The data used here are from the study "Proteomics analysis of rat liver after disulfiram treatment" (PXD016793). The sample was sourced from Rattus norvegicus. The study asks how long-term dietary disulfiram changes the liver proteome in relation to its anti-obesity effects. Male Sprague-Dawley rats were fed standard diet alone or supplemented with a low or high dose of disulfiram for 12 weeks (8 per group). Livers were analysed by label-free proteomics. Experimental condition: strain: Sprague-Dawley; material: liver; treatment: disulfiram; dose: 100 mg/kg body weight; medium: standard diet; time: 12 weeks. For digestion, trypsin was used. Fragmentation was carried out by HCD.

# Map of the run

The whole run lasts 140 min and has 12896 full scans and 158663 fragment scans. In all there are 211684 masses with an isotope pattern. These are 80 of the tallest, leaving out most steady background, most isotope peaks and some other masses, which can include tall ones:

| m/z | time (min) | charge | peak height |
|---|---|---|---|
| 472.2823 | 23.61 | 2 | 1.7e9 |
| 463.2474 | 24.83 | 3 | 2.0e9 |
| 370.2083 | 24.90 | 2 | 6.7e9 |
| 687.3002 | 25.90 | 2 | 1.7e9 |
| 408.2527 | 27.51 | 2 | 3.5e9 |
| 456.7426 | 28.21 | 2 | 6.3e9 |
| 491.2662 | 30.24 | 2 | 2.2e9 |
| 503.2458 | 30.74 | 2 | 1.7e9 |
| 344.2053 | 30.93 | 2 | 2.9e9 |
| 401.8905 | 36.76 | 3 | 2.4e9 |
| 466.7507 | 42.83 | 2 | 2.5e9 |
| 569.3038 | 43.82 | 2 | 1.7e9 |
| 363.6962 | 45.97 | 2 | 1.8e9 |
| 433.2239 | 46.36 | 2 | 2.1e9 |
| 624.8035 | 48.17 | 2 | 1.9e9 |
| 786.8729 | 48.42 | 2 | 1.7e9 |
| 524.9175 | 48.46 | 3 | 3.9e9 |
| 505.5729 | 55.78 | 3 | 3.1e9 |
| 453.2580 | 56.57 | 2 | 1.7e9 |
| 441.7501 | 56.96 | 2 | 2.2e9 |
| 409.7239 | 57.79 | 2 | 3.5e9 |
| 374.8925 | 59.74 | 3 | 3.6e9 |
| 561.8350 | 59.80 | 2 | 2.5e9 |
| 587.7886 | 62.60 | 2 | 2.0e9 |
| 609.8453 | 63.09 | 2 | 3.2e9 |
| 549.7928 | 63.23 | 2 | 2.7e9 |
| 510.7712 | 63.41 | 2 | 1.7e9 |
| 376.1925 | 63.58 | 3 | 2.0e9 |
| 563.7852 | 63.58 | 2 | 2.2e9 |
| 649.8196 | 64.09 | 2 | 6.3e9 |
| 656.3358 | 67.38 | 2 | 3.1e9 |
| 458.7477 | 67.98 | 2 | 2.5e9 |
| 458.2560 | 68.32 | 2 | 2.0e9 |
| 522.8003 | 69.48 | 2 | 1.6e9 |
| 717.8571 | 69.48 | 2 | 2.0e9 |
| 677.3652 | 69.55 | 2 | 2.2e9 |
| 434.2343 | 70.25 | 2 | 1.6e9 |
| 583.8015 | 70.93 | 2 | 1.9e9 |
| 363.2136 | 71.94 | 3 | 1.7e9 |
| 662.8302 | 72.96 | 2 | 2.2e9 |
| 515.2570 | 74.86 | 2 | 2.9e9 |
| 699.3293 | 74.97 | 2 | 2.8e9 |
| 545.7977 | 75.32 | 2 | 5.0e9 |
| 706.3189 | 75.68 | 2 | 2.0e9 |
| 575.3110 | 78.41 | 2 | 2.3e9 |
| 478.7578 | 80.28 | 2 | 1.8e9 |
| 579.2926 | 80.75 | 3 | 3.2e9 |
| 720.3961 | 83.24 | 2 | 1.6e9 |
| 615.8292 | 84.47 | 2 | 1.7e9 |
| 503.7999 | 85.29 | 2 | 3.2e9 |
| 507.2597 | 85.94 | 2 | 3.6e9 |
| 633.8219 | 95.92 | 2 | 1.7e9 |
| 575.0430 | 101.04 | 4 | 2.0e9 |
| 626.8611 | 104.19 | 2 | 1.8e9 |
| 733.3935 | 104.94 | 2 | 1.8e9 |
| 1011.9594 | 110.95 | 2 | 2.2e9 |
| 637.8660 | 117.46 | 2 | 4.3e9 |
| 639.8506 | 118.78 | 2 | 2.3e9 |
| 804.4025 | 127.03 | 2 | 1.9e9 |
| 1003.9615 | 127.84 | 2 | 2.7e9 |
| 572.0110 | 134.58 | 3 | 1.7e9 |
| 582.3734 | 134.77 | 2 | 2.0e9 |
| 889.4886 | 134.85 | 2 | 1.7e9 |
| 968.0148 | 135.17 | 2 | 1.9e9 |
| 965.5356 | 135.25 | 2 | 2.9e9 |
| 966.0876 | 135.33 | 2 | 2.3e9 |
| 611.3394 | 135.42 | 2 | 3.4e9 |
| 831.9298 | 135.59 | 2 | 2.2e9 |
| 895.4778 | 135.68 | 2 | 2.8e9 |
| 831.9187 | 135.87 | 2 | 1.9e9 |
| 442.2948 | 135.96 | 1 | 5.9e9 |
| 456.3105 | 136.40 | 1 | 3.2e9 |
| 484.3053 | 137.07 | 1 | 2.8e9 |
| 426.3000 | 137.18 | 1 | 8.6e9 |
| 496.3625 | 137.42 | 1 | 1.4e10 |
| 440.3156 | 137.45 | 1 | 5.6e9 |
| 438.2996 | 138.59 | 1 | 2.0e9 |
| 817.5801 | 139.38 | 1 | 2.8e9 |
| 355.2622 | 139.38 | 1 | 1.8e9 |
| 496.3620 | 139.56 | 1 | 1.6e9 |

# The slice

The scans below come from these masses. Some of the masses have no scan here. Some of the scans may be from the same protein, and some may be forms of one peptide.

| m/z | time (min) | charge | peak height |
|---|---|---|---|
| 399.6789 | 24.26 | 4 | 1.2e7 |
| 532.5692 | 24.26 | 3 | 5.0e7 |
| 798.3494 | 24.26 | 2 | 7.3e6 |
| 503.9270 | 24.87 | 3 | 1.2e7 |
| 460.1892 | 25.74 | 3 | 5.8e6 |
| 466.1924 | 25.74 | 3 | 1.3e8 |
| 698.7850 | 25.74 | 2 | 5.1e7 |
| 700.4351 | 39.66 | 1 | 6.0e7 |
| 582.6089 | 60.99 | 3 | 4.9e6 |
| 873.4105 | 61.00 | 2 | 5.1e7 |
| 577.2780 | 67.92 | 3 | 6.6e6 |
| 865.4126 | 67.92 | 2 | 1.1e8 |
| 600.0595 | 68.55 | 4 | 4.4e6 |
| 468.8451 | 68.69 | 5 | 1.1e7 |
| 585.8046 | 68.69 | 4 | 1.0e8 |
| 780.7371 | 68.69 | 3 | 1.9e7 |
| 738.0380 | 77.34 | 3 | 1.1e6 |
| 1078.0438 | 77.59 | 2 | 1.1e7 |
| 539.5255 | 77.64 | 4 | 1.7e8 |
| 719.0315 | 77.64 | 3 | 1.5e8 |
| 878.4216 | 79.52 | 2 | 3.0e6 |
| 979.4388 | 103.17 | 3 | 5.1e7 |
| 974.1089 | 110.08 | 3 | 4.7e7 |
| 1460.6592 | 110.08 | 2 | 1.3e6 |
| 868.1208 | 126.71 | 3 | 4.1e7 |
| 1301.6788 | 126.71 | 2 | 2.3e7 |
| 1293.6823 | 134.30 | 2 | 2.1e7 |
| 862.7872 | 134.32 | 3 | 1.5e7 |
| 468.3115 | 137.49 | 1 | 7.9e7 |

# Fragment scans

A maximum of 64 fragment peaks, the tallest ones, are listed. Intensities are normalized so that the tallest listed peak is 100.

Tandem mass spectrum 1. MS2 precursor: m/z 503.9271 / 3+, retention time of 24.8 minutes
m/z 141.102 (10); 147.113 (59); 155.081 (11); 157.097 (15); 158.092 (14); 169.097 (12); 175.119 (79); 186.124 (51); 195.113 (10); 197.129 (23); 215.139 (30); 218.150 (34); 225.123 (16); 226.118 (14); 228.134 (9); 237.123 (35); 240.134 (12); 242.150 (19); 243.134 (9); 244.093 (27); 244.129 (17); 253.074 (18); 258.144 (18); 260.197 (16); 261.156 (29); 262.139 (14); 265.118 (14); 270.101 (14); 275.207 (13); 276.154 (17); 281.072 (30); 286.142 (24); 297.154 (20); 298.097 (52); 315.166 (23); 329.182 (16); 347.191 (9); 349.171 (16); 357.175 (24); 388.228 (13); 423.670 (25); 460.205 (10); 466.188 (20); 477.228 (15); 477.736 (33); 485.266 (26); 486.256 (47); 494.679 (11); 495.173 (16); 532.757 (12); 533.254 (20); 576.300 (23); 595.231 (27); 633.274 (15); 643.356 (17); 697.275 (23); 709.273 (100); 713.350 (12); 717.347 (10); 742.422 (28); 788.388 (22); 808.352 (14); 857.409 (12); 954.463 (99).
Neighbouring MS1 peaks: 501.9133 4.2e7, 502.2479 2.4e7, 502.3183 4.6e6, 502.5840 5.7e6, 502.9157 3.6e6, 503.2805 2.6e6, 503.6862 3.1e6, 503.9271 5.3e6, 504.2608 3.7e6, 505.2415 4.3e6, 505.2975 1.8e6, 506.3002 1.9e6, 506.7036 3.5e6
Assignments: y1 = 147.113; b2-NH3 = 169.097; b2 = 186.124; y2-H2O = 244.129; y2 = 262.139; b3-H2O = 297.154; b3 = 315.166; y3 = 349.171; y4-NH3 = 460.205; y4 = 477.228; y9(2+) = 477.736; y10-H2O(2+) = 532.757; y10-NH3(2+) = 533.254; y5 = 576.300; y6 = 713.350; y8 = 857.409; y9 = 954.463
Putative peptide: GKELQPGSHVQSDK, 99%
From: Choline dehydrogenase, mitochondrial (Chdh, Q6UPE0)

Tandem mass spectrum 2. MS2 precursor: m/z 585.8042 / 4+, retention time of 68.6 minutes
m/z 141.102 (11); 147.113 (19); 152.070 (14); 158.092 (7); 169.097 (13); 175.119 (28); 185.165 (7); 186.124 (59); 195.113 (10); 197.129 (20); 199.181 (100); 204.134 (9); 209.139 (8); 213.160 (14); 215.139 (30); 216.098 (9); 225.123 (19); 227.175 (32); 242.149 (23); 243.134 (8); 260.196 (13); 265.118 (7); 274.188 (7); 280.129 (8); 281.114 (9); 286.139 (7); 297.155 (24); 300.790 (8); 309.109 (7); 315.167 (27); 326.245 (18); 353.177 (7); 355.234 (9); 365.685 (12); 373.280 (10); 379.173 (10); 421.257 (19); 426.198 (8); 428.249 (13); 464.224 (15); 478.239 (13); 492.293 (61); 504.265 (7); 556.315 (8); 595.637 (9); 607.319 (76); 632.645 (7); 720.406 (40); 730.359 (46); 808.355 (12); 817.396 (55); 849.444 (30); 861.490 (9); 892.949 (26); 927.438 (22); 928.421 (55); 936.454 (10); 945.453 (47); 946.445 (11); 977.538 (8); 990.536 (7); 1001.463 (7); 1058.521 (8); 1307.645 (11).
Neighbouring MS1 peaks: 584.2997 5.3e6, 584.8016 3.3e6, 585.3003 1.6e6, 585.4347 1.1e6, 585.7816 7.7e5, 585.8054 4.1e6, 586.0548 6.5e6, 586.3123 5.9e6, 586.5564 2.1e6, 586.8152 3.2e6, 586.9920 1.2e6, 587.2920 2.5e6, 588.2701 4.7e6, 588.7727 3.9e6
Compared with scan 1, the neutral mass is about 830.43 Da heavier. Recurring here: scan 1's b2 and b3. Shifted by that mass, divided by the ion's charge: that scan's y1 to 977.538 (y8 here), y4 to 1307.645 (y11 here), y9(2+) to 892.949 (y16(2+) here).
Assignments: y1-NH3 = 158.092; b2-NH3 = 169.097; y1 = 175.119; b2 = 186.124; y2 = 274.188; b3-H2O = 297.155; b3 = 315.167; internal PGSH = 379.173; y3 = 421.257; b4 = 428.249; internal PGSHV = 478.239; y4 = 492.293; b5 = 556.315; y16(3+) = 595.637; y5 = 607.319; y6 = 720.406; y7 = 849.444; y16(2+) = 892.949; y8 = 977.538; y11 = 1307.645
Putative peptide: GKELQPGSHVQSDKEIDAFVR, 99%
From: Choline dehydrogenase, mitochondrial (Chdh, Q6UPE0)
Likely co-fragmented peptide: LIQSPEDLEK (2+), giving y1 = 147.113; b2 = 227.175; b3 = 355.234; y4 = 504.265; y6 = 730.359; y7 = 817.396; y8 = 945.453

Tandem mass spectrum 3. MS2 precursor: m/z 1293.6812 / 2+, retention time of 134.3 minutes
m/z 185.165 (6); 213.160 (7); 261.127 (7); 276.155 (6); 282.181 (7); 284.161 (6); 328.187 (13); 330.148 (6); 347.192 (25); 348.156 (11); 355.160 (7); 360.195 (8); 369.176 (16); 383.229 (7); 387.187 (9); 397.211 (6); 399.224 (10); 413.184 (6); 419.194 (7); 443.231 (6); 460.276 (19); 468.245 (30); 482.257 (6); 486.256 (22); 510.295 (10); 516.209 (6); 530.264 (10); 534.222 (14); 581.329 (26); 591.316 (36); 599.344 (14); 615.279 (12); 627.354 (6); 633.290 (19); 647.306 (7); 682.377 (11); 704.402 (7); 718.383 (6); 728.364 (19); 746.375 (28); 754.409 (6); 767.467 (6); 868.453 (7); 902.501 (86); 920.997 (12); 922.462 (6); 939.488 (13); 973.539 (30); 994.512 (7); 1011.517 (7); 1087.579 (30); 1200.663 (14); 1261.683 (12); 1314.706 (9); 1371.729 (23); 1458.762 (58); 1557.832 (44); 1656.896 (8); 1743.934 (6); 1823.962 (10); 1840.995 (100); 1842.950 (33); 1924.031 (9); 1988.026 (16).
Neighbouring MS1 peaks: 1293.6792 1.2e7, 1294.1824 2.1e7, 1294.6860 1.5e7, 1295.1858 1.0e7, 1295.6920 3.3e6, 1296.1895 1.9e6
Assignments: a2 = 185.165; b2 = 213.160; internal IM[Oxidation] = 261.127; y2 = 276.155; internal PSV = 284.161; b3 = 328.187; internal SIM[Oxidation]-H2O = 330.148; y3 = 347.192; internal SIM[Oxidation] = 348.156; internal PSVV = 383.229; internal IDAS = 387.187; b4 = 399.224; internal ASIM[Oxidation] = 419.194; internal PTIM = 443.231; y4 = 460.276; b5-H2O = 468.245; b5 = 486.256; b6-H2O = 581.329; y5 = 591.316; b6 = 599.344; internal PTIMIA = 627.354; b7-CH4SO = 682.377; y6 = 704.402; a7 = 718.383; b7-H2O = 728.364; b7 = 746.375; y8 = 902.501; y18(2+) = 920.997; y9 = 973.539; y19(2+) = 994.512; b10-H2O = 1011.517; y10 = 1087.579; y11 = 1200.663; prec-CH4SO(2+) = 1261.683; y12 = 1314.706; y13 = 1371.729; y14 = 1458.762; y15 = 1557.832; y16 = 1656.896; y17 = 1743.934; y18-NH3 = 1823.962; y18 = 1840.995; y19-CH4SO = 1924.031; y19 = 1988.026
Putative peptide: VIDASIM[Oxidation]PSVVSGNLNAPTIMIAEK, 99%
From: Choline dehydrogenase, mitochondrial (Chdh, Q6UPE0)

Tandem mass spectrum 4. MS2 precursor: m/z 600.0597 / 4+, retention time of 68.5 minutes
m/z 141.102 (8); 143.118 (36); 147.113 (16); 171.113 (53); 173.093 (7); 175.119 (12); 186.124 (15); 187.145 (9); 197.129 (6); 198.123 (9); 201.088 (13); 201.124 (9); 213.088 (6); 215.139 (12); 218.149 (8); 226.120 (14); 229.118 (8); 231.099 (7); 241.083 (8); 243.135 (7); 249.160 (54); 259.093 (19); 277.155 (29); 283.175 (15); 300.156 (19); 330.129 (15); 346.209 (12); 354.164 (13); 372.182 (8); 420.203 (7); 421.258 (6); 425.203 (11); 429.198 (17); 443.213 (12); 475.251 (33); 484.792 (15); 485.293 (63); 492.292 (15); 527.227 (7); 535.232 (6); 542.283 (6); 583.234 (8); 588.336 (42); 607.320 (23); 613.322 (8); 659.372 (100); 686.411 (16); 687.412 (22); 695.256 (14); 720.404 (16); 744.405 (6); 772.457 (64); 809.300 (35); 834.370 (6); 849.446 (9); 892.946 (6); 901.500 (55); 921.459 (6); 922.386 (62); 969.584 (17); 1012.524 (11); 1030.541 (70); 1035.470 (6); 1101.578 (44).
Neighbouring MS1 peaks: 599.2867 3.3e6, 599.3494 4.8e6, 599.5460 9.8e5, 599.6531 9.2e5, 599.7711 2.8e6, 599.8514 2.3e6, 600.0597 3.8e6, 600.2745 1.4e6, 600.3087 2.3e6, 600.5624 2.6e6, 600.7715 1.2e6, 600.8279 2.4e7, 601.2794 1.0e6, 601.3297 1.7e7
Assignments: y1 = 175.119; b2-NH3 = 226.120; b4(2+) = 243.135; b3 = 372.182; y3 = 421.258; y4 = 492.292; y5 = 607.320; b5 = 613.322; y6 = 720.404; y7 = 849.446; y16(2+) = 892.946
Putative peptide: GK[Carbamidomethyl]ELQPGSHVQSDKEIDAFVR, 15% or [Carbamidomethyl]-GKELQPGSHVQSDKEIDAFVR, 5% or GKE[Carbamidomethyl]LQPGSHVQSDKEIDAFVR, 5% or GKELQPGSH[Carbamidomethyl]VQSDKEIDAFVR, 5%
Too few site-determining ions to place the modification firmly.
From: Choline dehydrogenase, mitochondrial (Chdh, Q6UPE0), if the peptide is right

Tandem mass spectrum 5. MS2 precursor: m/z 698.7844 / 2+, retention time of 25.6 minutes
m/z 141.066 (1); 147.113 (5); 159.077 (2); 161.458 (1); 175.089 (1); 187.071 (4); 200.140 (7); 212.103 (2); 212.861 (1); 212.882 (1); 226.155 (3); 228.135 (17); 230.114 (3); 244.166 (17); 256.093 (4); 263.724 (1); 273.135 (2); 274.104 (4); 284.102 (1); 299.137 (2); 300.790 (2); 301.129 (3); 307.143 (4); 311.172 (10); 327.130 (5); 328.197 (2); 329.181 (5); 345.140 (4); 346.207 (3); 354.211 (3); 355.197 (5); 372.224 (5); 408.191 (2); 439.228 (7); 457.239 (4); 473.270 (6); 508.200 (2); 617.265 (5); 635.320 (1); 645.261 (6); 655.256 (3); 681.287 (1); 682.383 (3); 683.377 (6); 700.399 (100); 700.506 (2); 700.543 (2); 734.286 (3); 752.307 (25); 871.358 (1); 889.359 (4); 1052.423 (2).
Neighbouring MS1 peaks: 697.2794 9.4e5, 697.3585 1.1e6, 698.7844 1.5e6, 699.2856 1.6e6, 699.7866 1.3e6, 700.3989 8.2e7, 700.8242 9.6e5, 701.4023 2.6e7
Assignments: y1 = 147.113; a2 = 159.077; b2 = 187.071; b3-H2O = 256.093; b3 = 274.104; y2 = 307.143; b4-H2O = 327.130; b4 = 345.140; y3 = 408.191; b5 = 508.200; a6 = 617.265; b6 = 645.261; y5 = 655.256; y6-H2O = 734.286; y6 = 752.307; y7-H2O = 871.358; y7 = 889.359; y8 = 1052.423
Putative peptide: ADSAYHPSC[Carbamidomethyl]TC[Carbamidomethyl]K, 99%
From: Choline dehydrogenase, mitochondrial (Chdh, Q6UPE0)

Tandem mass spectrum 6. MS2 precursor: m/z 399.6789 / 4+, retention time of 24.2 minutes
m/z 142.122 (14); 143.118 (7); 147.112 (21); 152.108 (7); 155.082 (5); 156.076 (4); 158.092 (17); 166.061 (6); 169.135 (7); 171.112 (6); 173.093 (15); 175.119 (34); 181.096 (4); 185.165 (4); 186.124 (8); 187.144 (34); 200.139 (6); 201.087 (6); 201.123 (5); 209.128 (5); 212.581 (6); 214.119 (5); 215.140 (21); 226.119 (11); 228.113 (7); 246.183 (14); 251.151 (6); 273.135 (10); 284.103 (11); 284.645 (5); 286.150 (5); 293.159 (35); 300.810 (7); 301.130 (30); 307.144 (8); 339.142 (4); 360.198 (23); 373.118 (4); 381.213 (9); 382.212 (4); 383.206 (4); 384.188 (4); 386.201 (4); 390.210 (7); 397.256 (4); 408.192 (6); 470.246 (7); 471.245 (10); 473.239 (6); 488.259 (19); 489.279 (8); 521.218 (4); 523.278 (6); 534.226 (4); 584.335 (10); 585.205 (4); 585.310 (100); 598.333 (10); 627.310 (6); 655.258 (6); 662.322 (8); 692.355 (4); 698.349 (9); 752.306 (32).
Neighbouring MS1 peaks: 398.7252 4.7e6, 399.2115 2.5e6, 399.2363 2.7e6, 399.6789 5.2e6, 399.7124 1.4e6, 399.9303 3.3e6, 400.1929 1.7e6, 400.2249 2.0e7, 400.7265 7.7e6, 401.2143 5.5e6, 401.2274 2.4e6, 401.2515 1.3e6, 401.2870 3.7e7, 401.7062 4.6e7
Against scan 5, the neutral mass is about 199.13 Da heavier. Shared peaks include scan 5's y1, y2, y3, y5 and y6. Shifted by that mass: that scan's b2 to 386.201 (b4 here), b3 to 473.239 (b5 here).
Assignments: y1 = 147.112; b2 = 200.139; b5-H2O(2+) = 228.113; y2 = 307.144; b4 = 386.201; y3 = 408.192; b5 = 473.239; y5 = 655.258; y6 = 752.306
Putative peptide: AKADSAYHPSC[Carbamidomethyl]TC[Carbamidomethyl]K, 90%
From: Choline dehydrogenase, mitochondrial (Chdh, Q6UPE0)

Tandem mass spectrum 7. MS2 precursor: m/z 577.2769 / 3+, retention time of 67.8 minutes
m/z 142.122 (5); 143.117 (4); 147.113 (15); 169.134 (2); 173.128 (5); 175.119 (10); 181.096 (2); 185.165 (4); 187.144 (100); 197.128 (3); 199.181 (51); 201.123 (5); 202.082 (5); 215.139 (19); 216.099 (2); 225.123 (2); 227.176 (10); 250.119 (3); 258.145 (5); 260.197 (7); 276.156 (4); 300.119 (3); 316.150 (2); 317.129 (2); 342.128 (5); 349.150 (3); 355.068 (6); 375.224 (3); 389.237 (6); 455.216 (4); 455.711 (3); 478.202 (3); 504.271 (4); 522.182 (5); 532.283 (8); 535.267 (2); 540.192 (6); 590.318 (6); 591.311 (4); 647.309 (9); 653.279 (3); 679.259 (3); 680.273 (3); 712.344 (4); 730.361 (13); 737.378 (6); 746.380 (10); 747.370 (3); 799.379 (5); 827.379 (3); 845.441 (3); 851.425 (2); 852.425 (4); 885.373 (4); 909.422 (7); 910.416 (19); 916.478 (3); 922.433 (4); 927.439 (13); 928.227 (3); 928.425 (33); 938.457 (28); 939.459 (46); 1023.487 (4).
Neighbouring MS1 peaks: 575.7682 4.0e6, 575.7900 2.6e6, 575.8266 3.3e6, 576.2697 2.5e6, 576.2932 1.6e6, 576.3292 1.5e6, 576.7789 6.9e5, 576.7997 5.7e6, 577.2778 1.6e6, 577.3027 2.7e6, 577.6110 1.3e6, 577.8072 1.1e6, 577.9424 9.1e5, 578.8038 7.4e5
Assignments: y1 = 175.119; b3 = 317.129; y4 = 532.283; y5 = 647.309; y6 = 746.380; y7 = 845.441; b9 = 885.373; y8 = 916.478
Putative peptide: MGQPSDPTAVVDQQTR, 90%
From: Choline dehydrogenase, mitochondrial (Chdh, Q6UPE0)
Likely co-fragmented peptide: TISNFSQDIK (2+), giving y1 = 147.113; b2 = 215.139; y2 = 260.197; y3 = 375.224; y5 = 590.318; y6 = 737.378; y7 = 851.425; y8 = 938.457

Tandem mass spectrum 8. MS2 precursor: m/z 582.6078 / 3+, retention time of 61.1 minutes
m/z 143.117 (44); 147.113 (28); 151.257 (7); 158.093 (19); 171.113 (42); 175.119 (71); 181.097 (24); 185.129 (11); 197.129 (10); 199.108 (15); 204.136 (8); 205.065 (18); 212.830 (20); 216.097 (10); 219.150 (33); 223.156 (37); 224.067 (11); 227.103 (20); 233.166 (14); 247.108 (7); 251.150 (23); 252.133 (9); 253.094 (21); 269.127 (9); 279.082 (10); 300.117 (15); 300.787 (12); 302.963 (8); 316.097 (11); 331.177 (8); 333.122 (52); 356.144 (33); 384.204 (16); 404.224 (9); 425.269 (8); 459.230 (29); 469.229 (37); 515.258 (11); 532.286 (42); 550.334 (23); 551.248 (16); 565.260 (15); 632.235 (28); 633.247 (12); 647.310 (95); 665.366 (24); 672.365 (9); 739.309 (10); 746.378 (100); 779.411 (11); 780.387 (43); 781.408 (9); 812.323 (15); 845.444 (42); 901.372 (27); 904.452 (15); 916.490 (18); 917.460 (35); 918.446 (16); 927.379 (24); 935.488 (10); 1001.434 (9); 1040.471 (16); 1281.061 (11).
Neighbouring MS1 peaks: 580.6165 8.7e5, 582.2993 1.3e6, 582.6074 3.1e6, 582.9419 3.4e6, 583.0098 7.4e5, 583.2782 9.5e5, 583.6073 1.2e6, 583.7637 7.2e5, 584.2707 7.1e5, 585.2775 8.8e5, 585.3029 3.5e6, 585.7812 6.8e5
Relative to scan 7, the neutral mass is about 15.99 Da heavier. The peaks in common include that scan's y1, y4, y5, y6, y7 and y8. Shifted by that mass: that scan's b3 to 333.122, b9 to 901.372.
Assignments: y1-NH3 = 158.093; y1 = 175.119; b2 = 205.065; internal PSD = 300.117; b3-NH3 = 316.097; b3 = 333.122; y3 = 404.224; y4-NH3 = 515.258; y4 = 532.286; b6 = 632.235; y5 = 647.310; y6 = 746.378; b8-H2O = 812.323; y7 = 845.444; b9 = 901.372; y8 = 916.490
Putative peptide: M[Oxidation]GQPSDPTAVVDQQTR, 99%
From: Choline dehydrogenase, mitochondrial (Chdh, Q6UPE0)

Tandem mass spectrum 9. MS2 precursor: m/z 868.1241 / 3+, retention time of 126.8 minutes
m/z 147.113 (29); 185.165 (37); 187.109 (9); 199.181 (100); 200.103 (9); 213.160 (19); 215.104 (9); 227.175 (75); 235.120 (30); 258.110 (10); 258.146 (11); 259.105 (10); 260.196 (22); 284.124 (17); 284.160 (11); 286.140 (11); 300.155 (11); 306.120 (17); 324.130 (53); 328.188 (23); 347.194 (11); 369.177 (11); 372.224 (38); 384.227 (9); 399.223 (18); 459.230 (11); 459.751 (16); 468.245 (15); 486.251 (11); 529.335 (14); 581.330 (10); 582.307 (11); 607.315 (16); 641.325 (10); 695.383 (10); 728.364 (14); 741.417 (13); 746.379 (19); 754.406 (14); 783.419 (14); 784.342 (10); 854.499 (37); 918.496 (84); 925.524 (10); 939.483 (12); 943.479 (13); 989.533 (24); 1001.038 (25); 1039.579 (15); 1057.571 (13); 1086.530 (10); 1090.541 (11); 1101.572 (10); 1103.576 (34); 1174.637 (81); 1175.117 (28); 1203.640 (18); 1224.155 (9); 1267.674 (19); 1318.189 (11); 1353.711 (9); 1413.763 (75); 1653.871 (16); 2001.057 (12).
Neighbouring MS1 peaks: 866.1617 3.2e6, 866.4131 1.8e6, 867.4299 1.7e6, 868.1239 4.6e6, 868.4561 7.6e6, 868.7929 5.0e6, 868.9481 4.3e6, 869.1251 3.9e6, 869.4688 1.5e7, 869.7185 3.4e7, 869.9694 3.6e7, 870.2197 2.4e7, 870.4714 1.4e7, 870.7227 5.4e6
Compared with scan 3, the neutral mass is about 16.00 Da heavier. Recurring here: scan 3's b2, b3, b4, b5, b7 and y3. Moved by the same mass: that scan's y5 to 607.315, y8 to 918.496, y9 to 989.533, y10 to 1103.576.
Assignments: y1 = 147.113; a2 = 185.165; b2 = 213.160; y2-H2O = 258.146; internal SGN = 259.105; internal PSV = 284.160; internal IDA = 300.155; b3 = 328.188; y3 = 347.194; b4 = 399.223; internal PTIM[Oxidation] = 459.230; y8(2+) = 459.751; b5-H2O = 468.245; b5 = 486.251; b6-H2O = 581.330; y5 = 607.315; b7-H2O = 728.364; b7 = 746.379; y8-CH4SO = 854.499; y8 = 918.496; y9 = 989.533; y10-CH4SO = 1039.579; y10 = 1103.576
Putative peptide: VIDASIM[Oxidation]PSVVSGNLNAPTIM[Oxidation]IAEK, 90%
From: Choline dehydrogenase, mitochondrial (Chdh, Q6UPE0)

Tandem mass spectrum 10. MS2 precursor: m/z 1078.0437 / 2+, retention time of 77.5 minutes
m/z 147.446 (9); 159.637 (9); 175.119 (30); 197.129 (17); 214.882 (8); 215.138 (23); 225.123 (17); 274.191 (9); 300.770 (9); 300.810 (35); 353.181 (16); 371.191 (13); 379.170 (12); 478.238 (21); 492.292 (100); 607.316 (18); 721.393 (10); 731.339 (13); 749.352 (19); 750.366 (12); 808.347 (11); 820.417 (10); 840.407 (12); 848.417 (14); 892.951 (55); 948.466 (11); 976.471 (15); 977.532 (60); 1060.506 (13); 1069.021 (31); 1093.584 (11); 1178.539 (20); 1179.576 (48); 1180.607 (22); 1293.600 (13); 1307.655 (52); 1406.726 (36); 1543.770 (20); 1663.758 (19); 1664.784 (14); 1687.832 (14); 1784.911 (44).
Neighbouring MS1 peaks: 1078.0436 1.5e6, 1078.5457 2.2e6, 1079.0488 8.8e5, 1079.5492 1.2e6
Compared with scan 2, the neutral mass is about 185.11 Da lighter. The peaks in common include that scan's y1, y2, y4, y5, y8, y11 and y16(2+). Shifted by that mass: that scan's b5 to 371.191 (b3 here).
Assignments: y1 = 175.119; a2 = 215.138; b2-H2O = 225.123; y2 = 274.191; b3-H2O = 353.181; b3 = 371.191; internal PGSH = 379.170; internal PGSHV = 478.238; y4 = 492.292; y5 = 607.316; b7-H2O = 731.339; b7 = 749.352; b8 = 848.417; y16(2+) = 892.951; y17-NH3(2+) = 948.466; b9 = 976.471; y8 = 977.532; prec-H2O(2+) = 1069.021; b11 = 1178.539; y11 = 1307.655; y12 = 1406.726; y13 = 1543.770; y15 = 1687.832; y16 = 1784.911
Putative peptide: ELQPGSHVQSDKEIDAFVR, 99%
From: Choline dehydrogenase, mitochondrial (Chdh, Q6UPE0)

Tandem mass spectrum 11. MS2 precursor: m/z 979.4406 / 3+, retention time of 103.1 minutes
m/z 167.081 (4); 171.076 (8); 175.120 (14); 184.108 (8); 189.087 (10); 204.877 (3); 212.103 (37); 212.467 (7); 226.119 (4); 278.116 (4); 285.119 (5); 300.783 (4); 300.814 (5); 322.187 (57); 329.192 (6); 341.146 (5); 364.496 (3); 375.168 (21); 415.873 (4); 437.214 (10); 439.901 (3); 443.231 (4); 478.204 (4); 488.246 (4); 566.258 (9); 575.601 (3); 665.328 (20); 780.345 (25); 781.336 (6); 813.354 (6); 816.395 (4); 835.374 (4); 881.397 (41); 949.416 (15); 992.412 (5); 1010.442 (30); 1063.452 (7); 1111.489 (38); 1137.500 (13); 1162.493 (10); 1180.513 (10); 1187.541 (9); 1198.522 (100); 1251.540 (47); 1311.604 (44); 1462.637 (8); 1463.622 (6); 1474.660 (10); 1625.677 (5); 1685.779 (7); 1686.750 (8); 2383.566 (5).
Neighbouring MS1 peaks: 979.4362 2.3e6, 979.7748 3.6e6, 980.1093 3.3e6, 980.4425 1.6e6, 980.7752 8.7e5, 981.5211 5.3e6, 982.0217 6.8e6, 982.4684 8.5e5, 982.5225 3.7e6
Assignments: b2-H2O = 171.076; y1 = 175.120; internal NP-CO = 184.108; b2 = 189.087; internal NP = 212.103; internal PQ = 226.119; b3-H2O = 285.119; y2 = 322.187; internal PQD = 341.146; internal M[Oxidation]IN = 375.168; y3 = 437.214; internal PQDH = 478.204; y4 = 566.258; y5 = 665.328; y6 = 780.345; b14(2+) = 813.354; y7 = 881.397; y8 = 1010.442; y9 = 1111.489; b10 = 1137.500; y10-H2O = 1180.513; b11-CH4SO = 1187.541; y10 = 1198.522; b11 = 1251.540; y11 = 1311.604; b13 = 1462.637; y12 = 1474.660
Putative peptide: STNPQDHPM[Oxidation]INPNYLSTETDVEDFR, 99%
From: Choline dehydrogenase, mitochondrial (Chdh, Q6UPE0)

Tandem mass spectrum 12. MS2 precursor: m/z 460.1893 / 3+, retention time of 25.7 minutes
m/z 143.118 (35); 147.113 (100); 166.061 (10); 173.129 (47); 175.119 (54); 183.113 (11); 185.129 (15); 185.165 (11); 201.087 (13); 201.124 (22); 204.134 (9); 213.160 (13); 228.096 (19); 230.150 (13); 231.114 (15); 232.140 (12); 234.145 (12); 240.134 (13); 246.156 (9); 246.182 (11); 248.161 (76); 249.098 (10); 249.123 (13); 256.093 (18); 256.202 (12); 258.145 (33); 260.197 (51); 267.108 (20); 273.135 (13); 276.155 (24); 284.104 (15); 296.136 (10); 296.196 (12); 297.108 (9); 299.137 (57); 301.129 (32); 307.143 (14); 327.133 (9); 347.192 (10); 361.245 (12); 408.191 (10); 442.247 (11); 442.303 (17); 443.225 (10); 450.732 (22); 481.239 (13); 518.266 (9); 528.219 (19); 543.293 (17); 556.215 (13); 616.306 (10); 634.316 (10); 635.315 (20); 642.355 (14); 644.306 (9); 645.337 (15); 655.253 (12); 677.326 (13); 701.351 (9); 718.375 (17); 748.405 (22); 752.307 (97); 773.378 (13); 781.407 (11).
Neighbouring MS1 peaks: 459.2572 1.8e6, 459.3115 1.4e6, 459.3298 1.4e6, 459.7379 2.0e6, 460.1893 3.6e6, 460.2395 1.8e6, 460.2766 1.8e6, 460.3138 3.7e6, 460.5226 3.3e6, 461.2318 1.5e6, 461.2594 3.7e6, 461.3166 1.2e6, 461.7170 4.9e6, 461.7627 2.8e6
Compared with scan 5, this peptide measures about 18.01 Da lighter. Recurring here: scan 5's y1, y2, y3, y5 and y6. Shifted by that mass: scan 5's b3 to 256.093, b4 to 327.133.
Assignments: y1 = 147.113; a3 = 228.096; b3 = 256.093; a4 = 299.137; y2 = 307.143; b4 = 327.133; y3 = 408.191; y5 = 655.253; y6 = 752.307
Putative peptide: AD[Dehydrated]SAYHPSC[Carbamidomethyl]TC[Carbamidomethyl]K, 55% or ADS[Dehydrated]AYHPSC[Carbamidomethyl]TC[Carbamidomethyl]K, 25%
Too few site-determining ions to place the modification firmly.
From: Choline dehydrogenase, mitochondrial (Chdh, Q6UPE0), if the peptide is right

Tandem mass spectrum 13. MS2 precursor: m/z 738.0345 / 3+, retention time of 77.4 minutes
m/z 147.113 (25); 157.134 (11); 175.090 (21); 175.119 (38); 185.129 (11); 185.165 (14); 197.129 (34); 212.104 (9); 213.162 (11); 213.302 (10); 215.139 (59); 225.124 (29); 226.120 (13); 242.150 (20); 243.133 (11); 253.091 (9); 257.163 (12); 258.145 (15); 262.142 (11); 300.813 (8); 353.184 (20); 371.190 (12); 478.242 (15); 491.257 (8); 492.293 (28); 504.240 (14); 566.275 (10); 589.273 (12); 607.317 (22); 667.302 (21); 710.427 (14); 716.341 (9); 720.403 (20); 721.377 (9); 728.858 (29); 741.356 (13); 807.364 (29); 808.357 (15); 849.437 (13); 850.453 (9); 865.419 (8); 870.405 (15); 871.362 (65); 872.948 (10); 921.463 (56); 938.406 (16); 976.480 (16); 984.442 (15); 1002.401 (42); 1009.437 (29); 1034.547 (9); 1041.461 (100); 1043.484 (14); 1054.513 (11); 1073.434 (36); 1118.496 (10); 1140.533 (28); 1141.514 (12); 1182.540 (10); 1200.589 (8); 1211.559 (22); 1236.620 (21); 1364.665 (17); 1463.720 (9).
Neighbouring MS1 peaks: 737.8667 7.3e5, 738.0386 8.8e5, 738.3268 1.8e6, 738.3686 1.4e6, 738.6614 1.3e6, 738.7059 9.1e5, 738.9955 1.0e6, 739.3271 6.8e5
Relative to scan 10, this peptide measures about 57.01 Da heavier. The peaks in common include that scan's b3, b9, y1, y4 and y5. Shifted by that mass, divided by the ion's charge: that scan's y8 to 1034.547, y11 to 1364.665, y12 to 1463.720, y16(2+) to 921.463.
Assignments: y1 = 175.119; a2 = 215.139; b2-H2O = 225.124; b2 = 243.133; y2-NH3 = 257.163; b3-H2O = 353.184; b3 = 371.190; internal PGSHV = 478.242; y4 = 492.293; y5 = 607.317; y6 = 720.403; y7 = 849.437; y15(2+) = 872.948; y16(2+) = 921.463; b9 = 976.480; y8 = 1034.547; y10 = 1236.620; y11 = 1364.665; y12 = 1463.720
Putative peptide: ELQPGSHVQSDK[Carbamidomethyl]EIDAFVR, 75%
From: Choline dehydrogenase, mitochondrial (Chdh, Q6UPE0), if the peptide is right

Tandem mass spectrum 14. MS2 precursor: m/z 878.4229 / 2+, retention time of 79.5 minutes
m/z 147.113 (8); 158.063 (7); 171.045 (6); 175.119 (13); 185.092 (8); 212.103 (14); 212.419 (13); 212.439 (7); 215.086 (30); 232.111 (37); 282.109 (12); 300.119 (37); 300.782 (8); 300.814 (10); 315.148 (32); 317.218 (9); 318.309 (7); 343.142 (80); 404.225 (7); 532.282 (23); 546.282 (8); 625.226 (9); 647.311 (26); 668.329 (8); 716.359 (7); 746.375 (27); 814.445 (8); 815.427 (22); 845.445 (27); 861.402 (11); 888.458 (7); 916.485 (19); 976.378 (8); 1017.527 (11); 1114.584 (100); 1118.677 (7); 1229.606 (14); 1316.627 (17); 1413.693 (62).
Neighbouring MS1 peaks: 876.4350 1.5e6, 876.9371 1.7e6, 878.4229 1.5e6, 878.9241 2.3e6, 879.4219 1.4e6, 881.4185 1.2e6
Against scan 7, this peptide measures about 26.02 Da heavier. Shared peaks include that scan's y1, y4, y5, y6, y7 and y8. Moved by the same mass: that scan's b3 to 343.142.
Assignments: b1 = 158.063; y1 = 175.119; internal PS = 185.092; b2 = 215.086; internal PSD-H2O = 282.109; internal PSD = 300.119; a3 = 315.148; b3 = 343.142; y3 = 404.225; y4 = 532.282; b6-NH3 = 625.226; y5 = 647.311; y6 = 746.375; y7 = 845.445; y8 = 916.485; y9 = 1017.527; y10 = 1114.584; y11 = 1229.606; y12 = 1316.627; y13 = 1413.693
Putative peptide: [Delta:H(2)C(2)]-MGQPSDPTAVVDQQTR, 85%
From: Choline dehydrogenase, mitochondrial (Chdh, Q6UPE0)

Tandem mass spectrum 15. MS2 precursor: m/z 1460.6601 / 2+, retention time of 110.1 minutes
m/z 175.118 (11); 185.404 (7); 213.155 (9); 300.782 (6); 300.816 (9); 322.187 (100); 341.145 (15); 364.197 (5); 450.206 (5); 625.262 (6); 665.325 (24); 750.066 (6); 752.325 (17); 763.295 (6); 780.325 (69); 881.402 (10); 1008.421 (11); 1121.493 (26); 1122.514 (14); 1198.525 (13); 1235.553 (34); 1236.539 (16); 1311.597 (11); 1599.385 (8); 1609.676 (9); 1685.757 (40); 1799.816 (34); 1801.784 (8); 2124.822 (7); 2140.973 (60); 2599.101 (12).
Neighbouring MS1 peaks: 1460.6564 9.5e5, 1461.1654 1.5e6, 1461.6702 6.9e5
Against scan 11, this peptide measures about 15.99 Da lighter. Shared peaks include scan 11's y1, y2, y5, y7, y10 and y11. Shifted by that mass: that scan's b10 to 1121.493, b11 to 1235.553.
Assignments: y1 = 175.118; y2 = 322.187; internal PQD = 341.145; b6-H2O = 625.262; y5 = 665.325; b7-NH3 = 763.295; b7 = 780.325; y7 = 881.402; b9 = 1008.421; b10 = 1121.493; y10 = 1198.525; b11 = 1235.553; y11 = 1311.597; b14 = 1609.676; y14 = 1685.757; y15 = 1799.816; b19 = 2140.973; b23 = 2599.101
Putative peptide: STNPQDHPMINPNYLSTETDVEDFR, 90%
From: Choline dehydrogenase, mitochondrial (Chdh, Q6UPE0)

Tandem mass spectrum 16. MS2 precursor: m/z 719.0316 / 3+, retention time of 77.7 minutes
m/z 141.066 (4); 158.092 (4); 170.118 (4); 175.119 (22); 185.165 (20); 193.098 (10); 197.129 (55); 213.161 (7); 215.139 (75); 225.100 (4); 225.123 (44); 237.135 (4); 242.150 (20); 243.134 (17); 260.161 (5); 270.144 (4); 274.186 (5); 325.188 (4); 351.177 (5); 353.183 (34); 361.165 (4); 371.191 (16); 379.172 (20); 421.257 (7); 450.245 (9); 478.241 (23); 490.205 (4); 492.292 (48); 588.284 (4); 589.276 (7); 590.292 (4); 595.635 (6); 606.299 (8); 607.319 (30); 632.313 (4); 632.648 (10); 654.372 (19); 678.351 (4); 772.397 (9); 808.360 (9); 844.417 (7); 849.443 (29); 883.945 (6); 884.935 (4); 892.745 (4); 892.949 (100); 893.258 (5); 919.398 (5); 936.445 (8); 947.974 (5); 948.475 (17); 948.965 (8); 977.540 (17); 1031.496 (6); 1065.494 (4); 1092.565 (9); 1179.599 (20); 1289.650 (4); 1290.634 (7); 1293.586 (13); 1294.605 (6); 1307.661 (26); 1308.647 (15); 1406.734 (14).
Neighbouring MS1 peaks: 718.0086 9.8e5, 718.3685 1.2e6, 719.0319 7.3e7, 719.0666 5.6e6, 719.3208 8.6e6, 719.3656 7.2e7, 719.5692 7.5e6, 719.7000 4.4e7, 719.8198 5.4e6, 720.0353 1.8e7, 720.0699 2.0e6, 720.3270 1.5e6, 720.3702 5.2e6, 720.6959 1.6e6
The same neutral mass as scan 10, at another charge and at about the same time. Shared peaks include that scan's y1, y2, y4, y5, y8, y11, y12 and y16(2+).
Assignments: y1-NH3 = 158.092; y1 = 175.119; a2 = 215.139; internal SH = 225.100; b2-H2O = 225.123; internal HV = 237.135; internal LQ = 242.150; b2 = 243.134; y2 = 274.186; b3-H2O = 353.183; b3 = 371.191; internal PGSH = 379.172; y3 = 421.257; internal PGSHV = 478.241; y4 = 492.292; y5-NH3 = 590.292; y16(3+) = 595.635; internal PGSHVQ = 606.299; y5 = 607.319; y13(2+) = 772.397; y15(2+) = 844.417; y7 = 849.443; y16-H2O(2+) = 883.945; y16(2+) = 892.949; y17-H2O(2+) = 947.974; y17-NH3(2+) = 948.475; y8 = 977.540; y9 = 1092.565; y10 = 1179.599; y11-H2O = 1289.650; y11-NH3 = 1290.634; y11 = 1307.661; y12 = 1406.734
Putative peptide: ELQPGSHVQSDKEIDAFVR, 99%
From: Choline dehydrogenase, mitochondrial (Chdh, Q6UPE0)

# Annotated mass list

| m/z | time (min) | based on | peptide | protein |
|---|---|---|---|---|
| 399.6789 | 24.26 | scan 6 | AKADSAYHPSC[Carbamidomethyl]TC[Carbamidomethyl]K | Chdh |
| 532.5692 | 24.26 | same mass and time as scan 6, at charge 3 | AKADSAYHPSC[Carbamidomethyl]TC[Carbamidomethyl]K | Chdh |
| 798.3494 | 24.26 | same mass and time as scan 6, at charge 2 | AKADSAYHPSC[Carbamidomethyl]TC[Carbamidomethyl]K | Chdh |
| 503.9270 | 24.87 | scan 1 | GKELQPGSHVQSDK | Chdh |
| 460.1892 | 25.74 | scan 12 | AD[Dehydrated]SAYHPSC[Carbamidomethyl]TC[Carbamidomethyl]K (uncertain) | Chdh, if the peptide is right |
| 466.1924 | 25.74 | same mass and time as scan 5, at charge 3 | ADSAYHPSC[Carbamidomethyl]TC[Carbamidomethyl]K | Chdh |
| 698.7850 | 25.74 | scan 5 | ADSAYHPSC[Carbamidomethyl]TC[Carbamidomethyl]K | Chdh |
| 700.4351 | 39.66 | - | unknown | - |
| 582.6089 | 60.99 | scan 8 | M[Oxidation]GQPSDPTAVVDQQTR | Chdh |
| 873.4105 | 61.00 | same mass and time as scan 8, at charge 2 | M[Oxidation]GQPSDPTAVVDQQTR | Chdh |
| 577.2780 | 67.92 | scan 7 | MGQPSDPTAVVDQQTR | Chdh |
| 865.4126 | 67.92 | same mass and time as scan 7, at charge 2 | MGQPSDPTAVVDQQTR | Chdh |
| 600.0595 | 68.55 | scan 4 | GK[Carbamidomethyl]ELQPGSHVQSDKEIDAFVR (only a guess) | Chdh, if the peptide is right |
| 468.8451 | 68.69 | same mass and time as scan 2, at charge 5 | GKELQPGSHVQSDKEIDAFVR | Chdh |
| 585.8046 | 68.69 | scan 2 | GKELQPGSHVQSDKEIDAFVR | Chdh |
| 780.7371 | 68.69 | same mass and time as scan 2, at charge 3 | GKELQPGSHVQSDKEIDAFVR | Chdh |
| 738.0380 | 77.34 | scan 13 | ELQPGSHVQSDK[Carbamidomethyl]EIDAFVR (uncertain) | Chdh, if the peptide is right |
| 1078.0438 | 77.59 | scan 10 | ELQPGSHVQSDKEIDAFVR | Chdh |
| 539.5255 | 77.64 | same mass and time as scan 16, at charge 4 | ELQPGSHVQSDKEIDAFVR | Chdh |
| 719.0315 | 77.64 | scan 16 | ELQPGSHVQSDKEIDAFVR | Chdh |
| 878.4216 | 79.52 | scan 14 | [Delta:H(2)C(2)]-MGQPSDPTAVVDQQTR | Chdh |
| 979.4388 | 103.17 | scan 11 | STNPQDHPM[Oxidation]INPNYLSTETDVEDFR | Chdh |
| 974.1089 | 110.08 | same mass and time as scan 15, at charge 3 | STNPQDHPMINPNYLSTETDVEDFR | Chdh |
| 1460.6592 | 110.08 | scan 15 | STNPQDHPMINPNYLSTETDVEDFR | Chdh |
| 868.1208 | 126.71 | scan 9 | VIDASIM[Oxidation]PSVVSGNLNAPTIM[Oxidation]IAEK | Chdh |
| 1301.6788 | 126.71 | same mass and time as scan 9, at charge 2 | VIDASIM[Oxidation]PSVVSGNLNAPTIM[Oxidation]IAEK | Chdh |
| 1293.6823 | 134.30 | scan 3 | VIDASIM[Oxidation]PSVVSGNLNAPTIMIAEK | Chdh |
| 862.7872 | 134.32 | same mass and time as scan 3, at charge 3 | VIDASIM[Oxidation]PSVVSGNLNAPTIMIAEK | Chdh |
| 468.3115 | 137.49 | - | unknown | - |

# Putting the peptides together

- Scans 1, 2, 3, 5, 6, 7, 8, 9, 10, 11, 14, 15 and 16: 8 peptides of Choline dehydrogenase, mitochondrial (Chdh, Q6UPE0). These scans cover residues 444-468, 488-538 and 547-571 of its 599 residues. Scans 4, 12 and 13 may belong here too.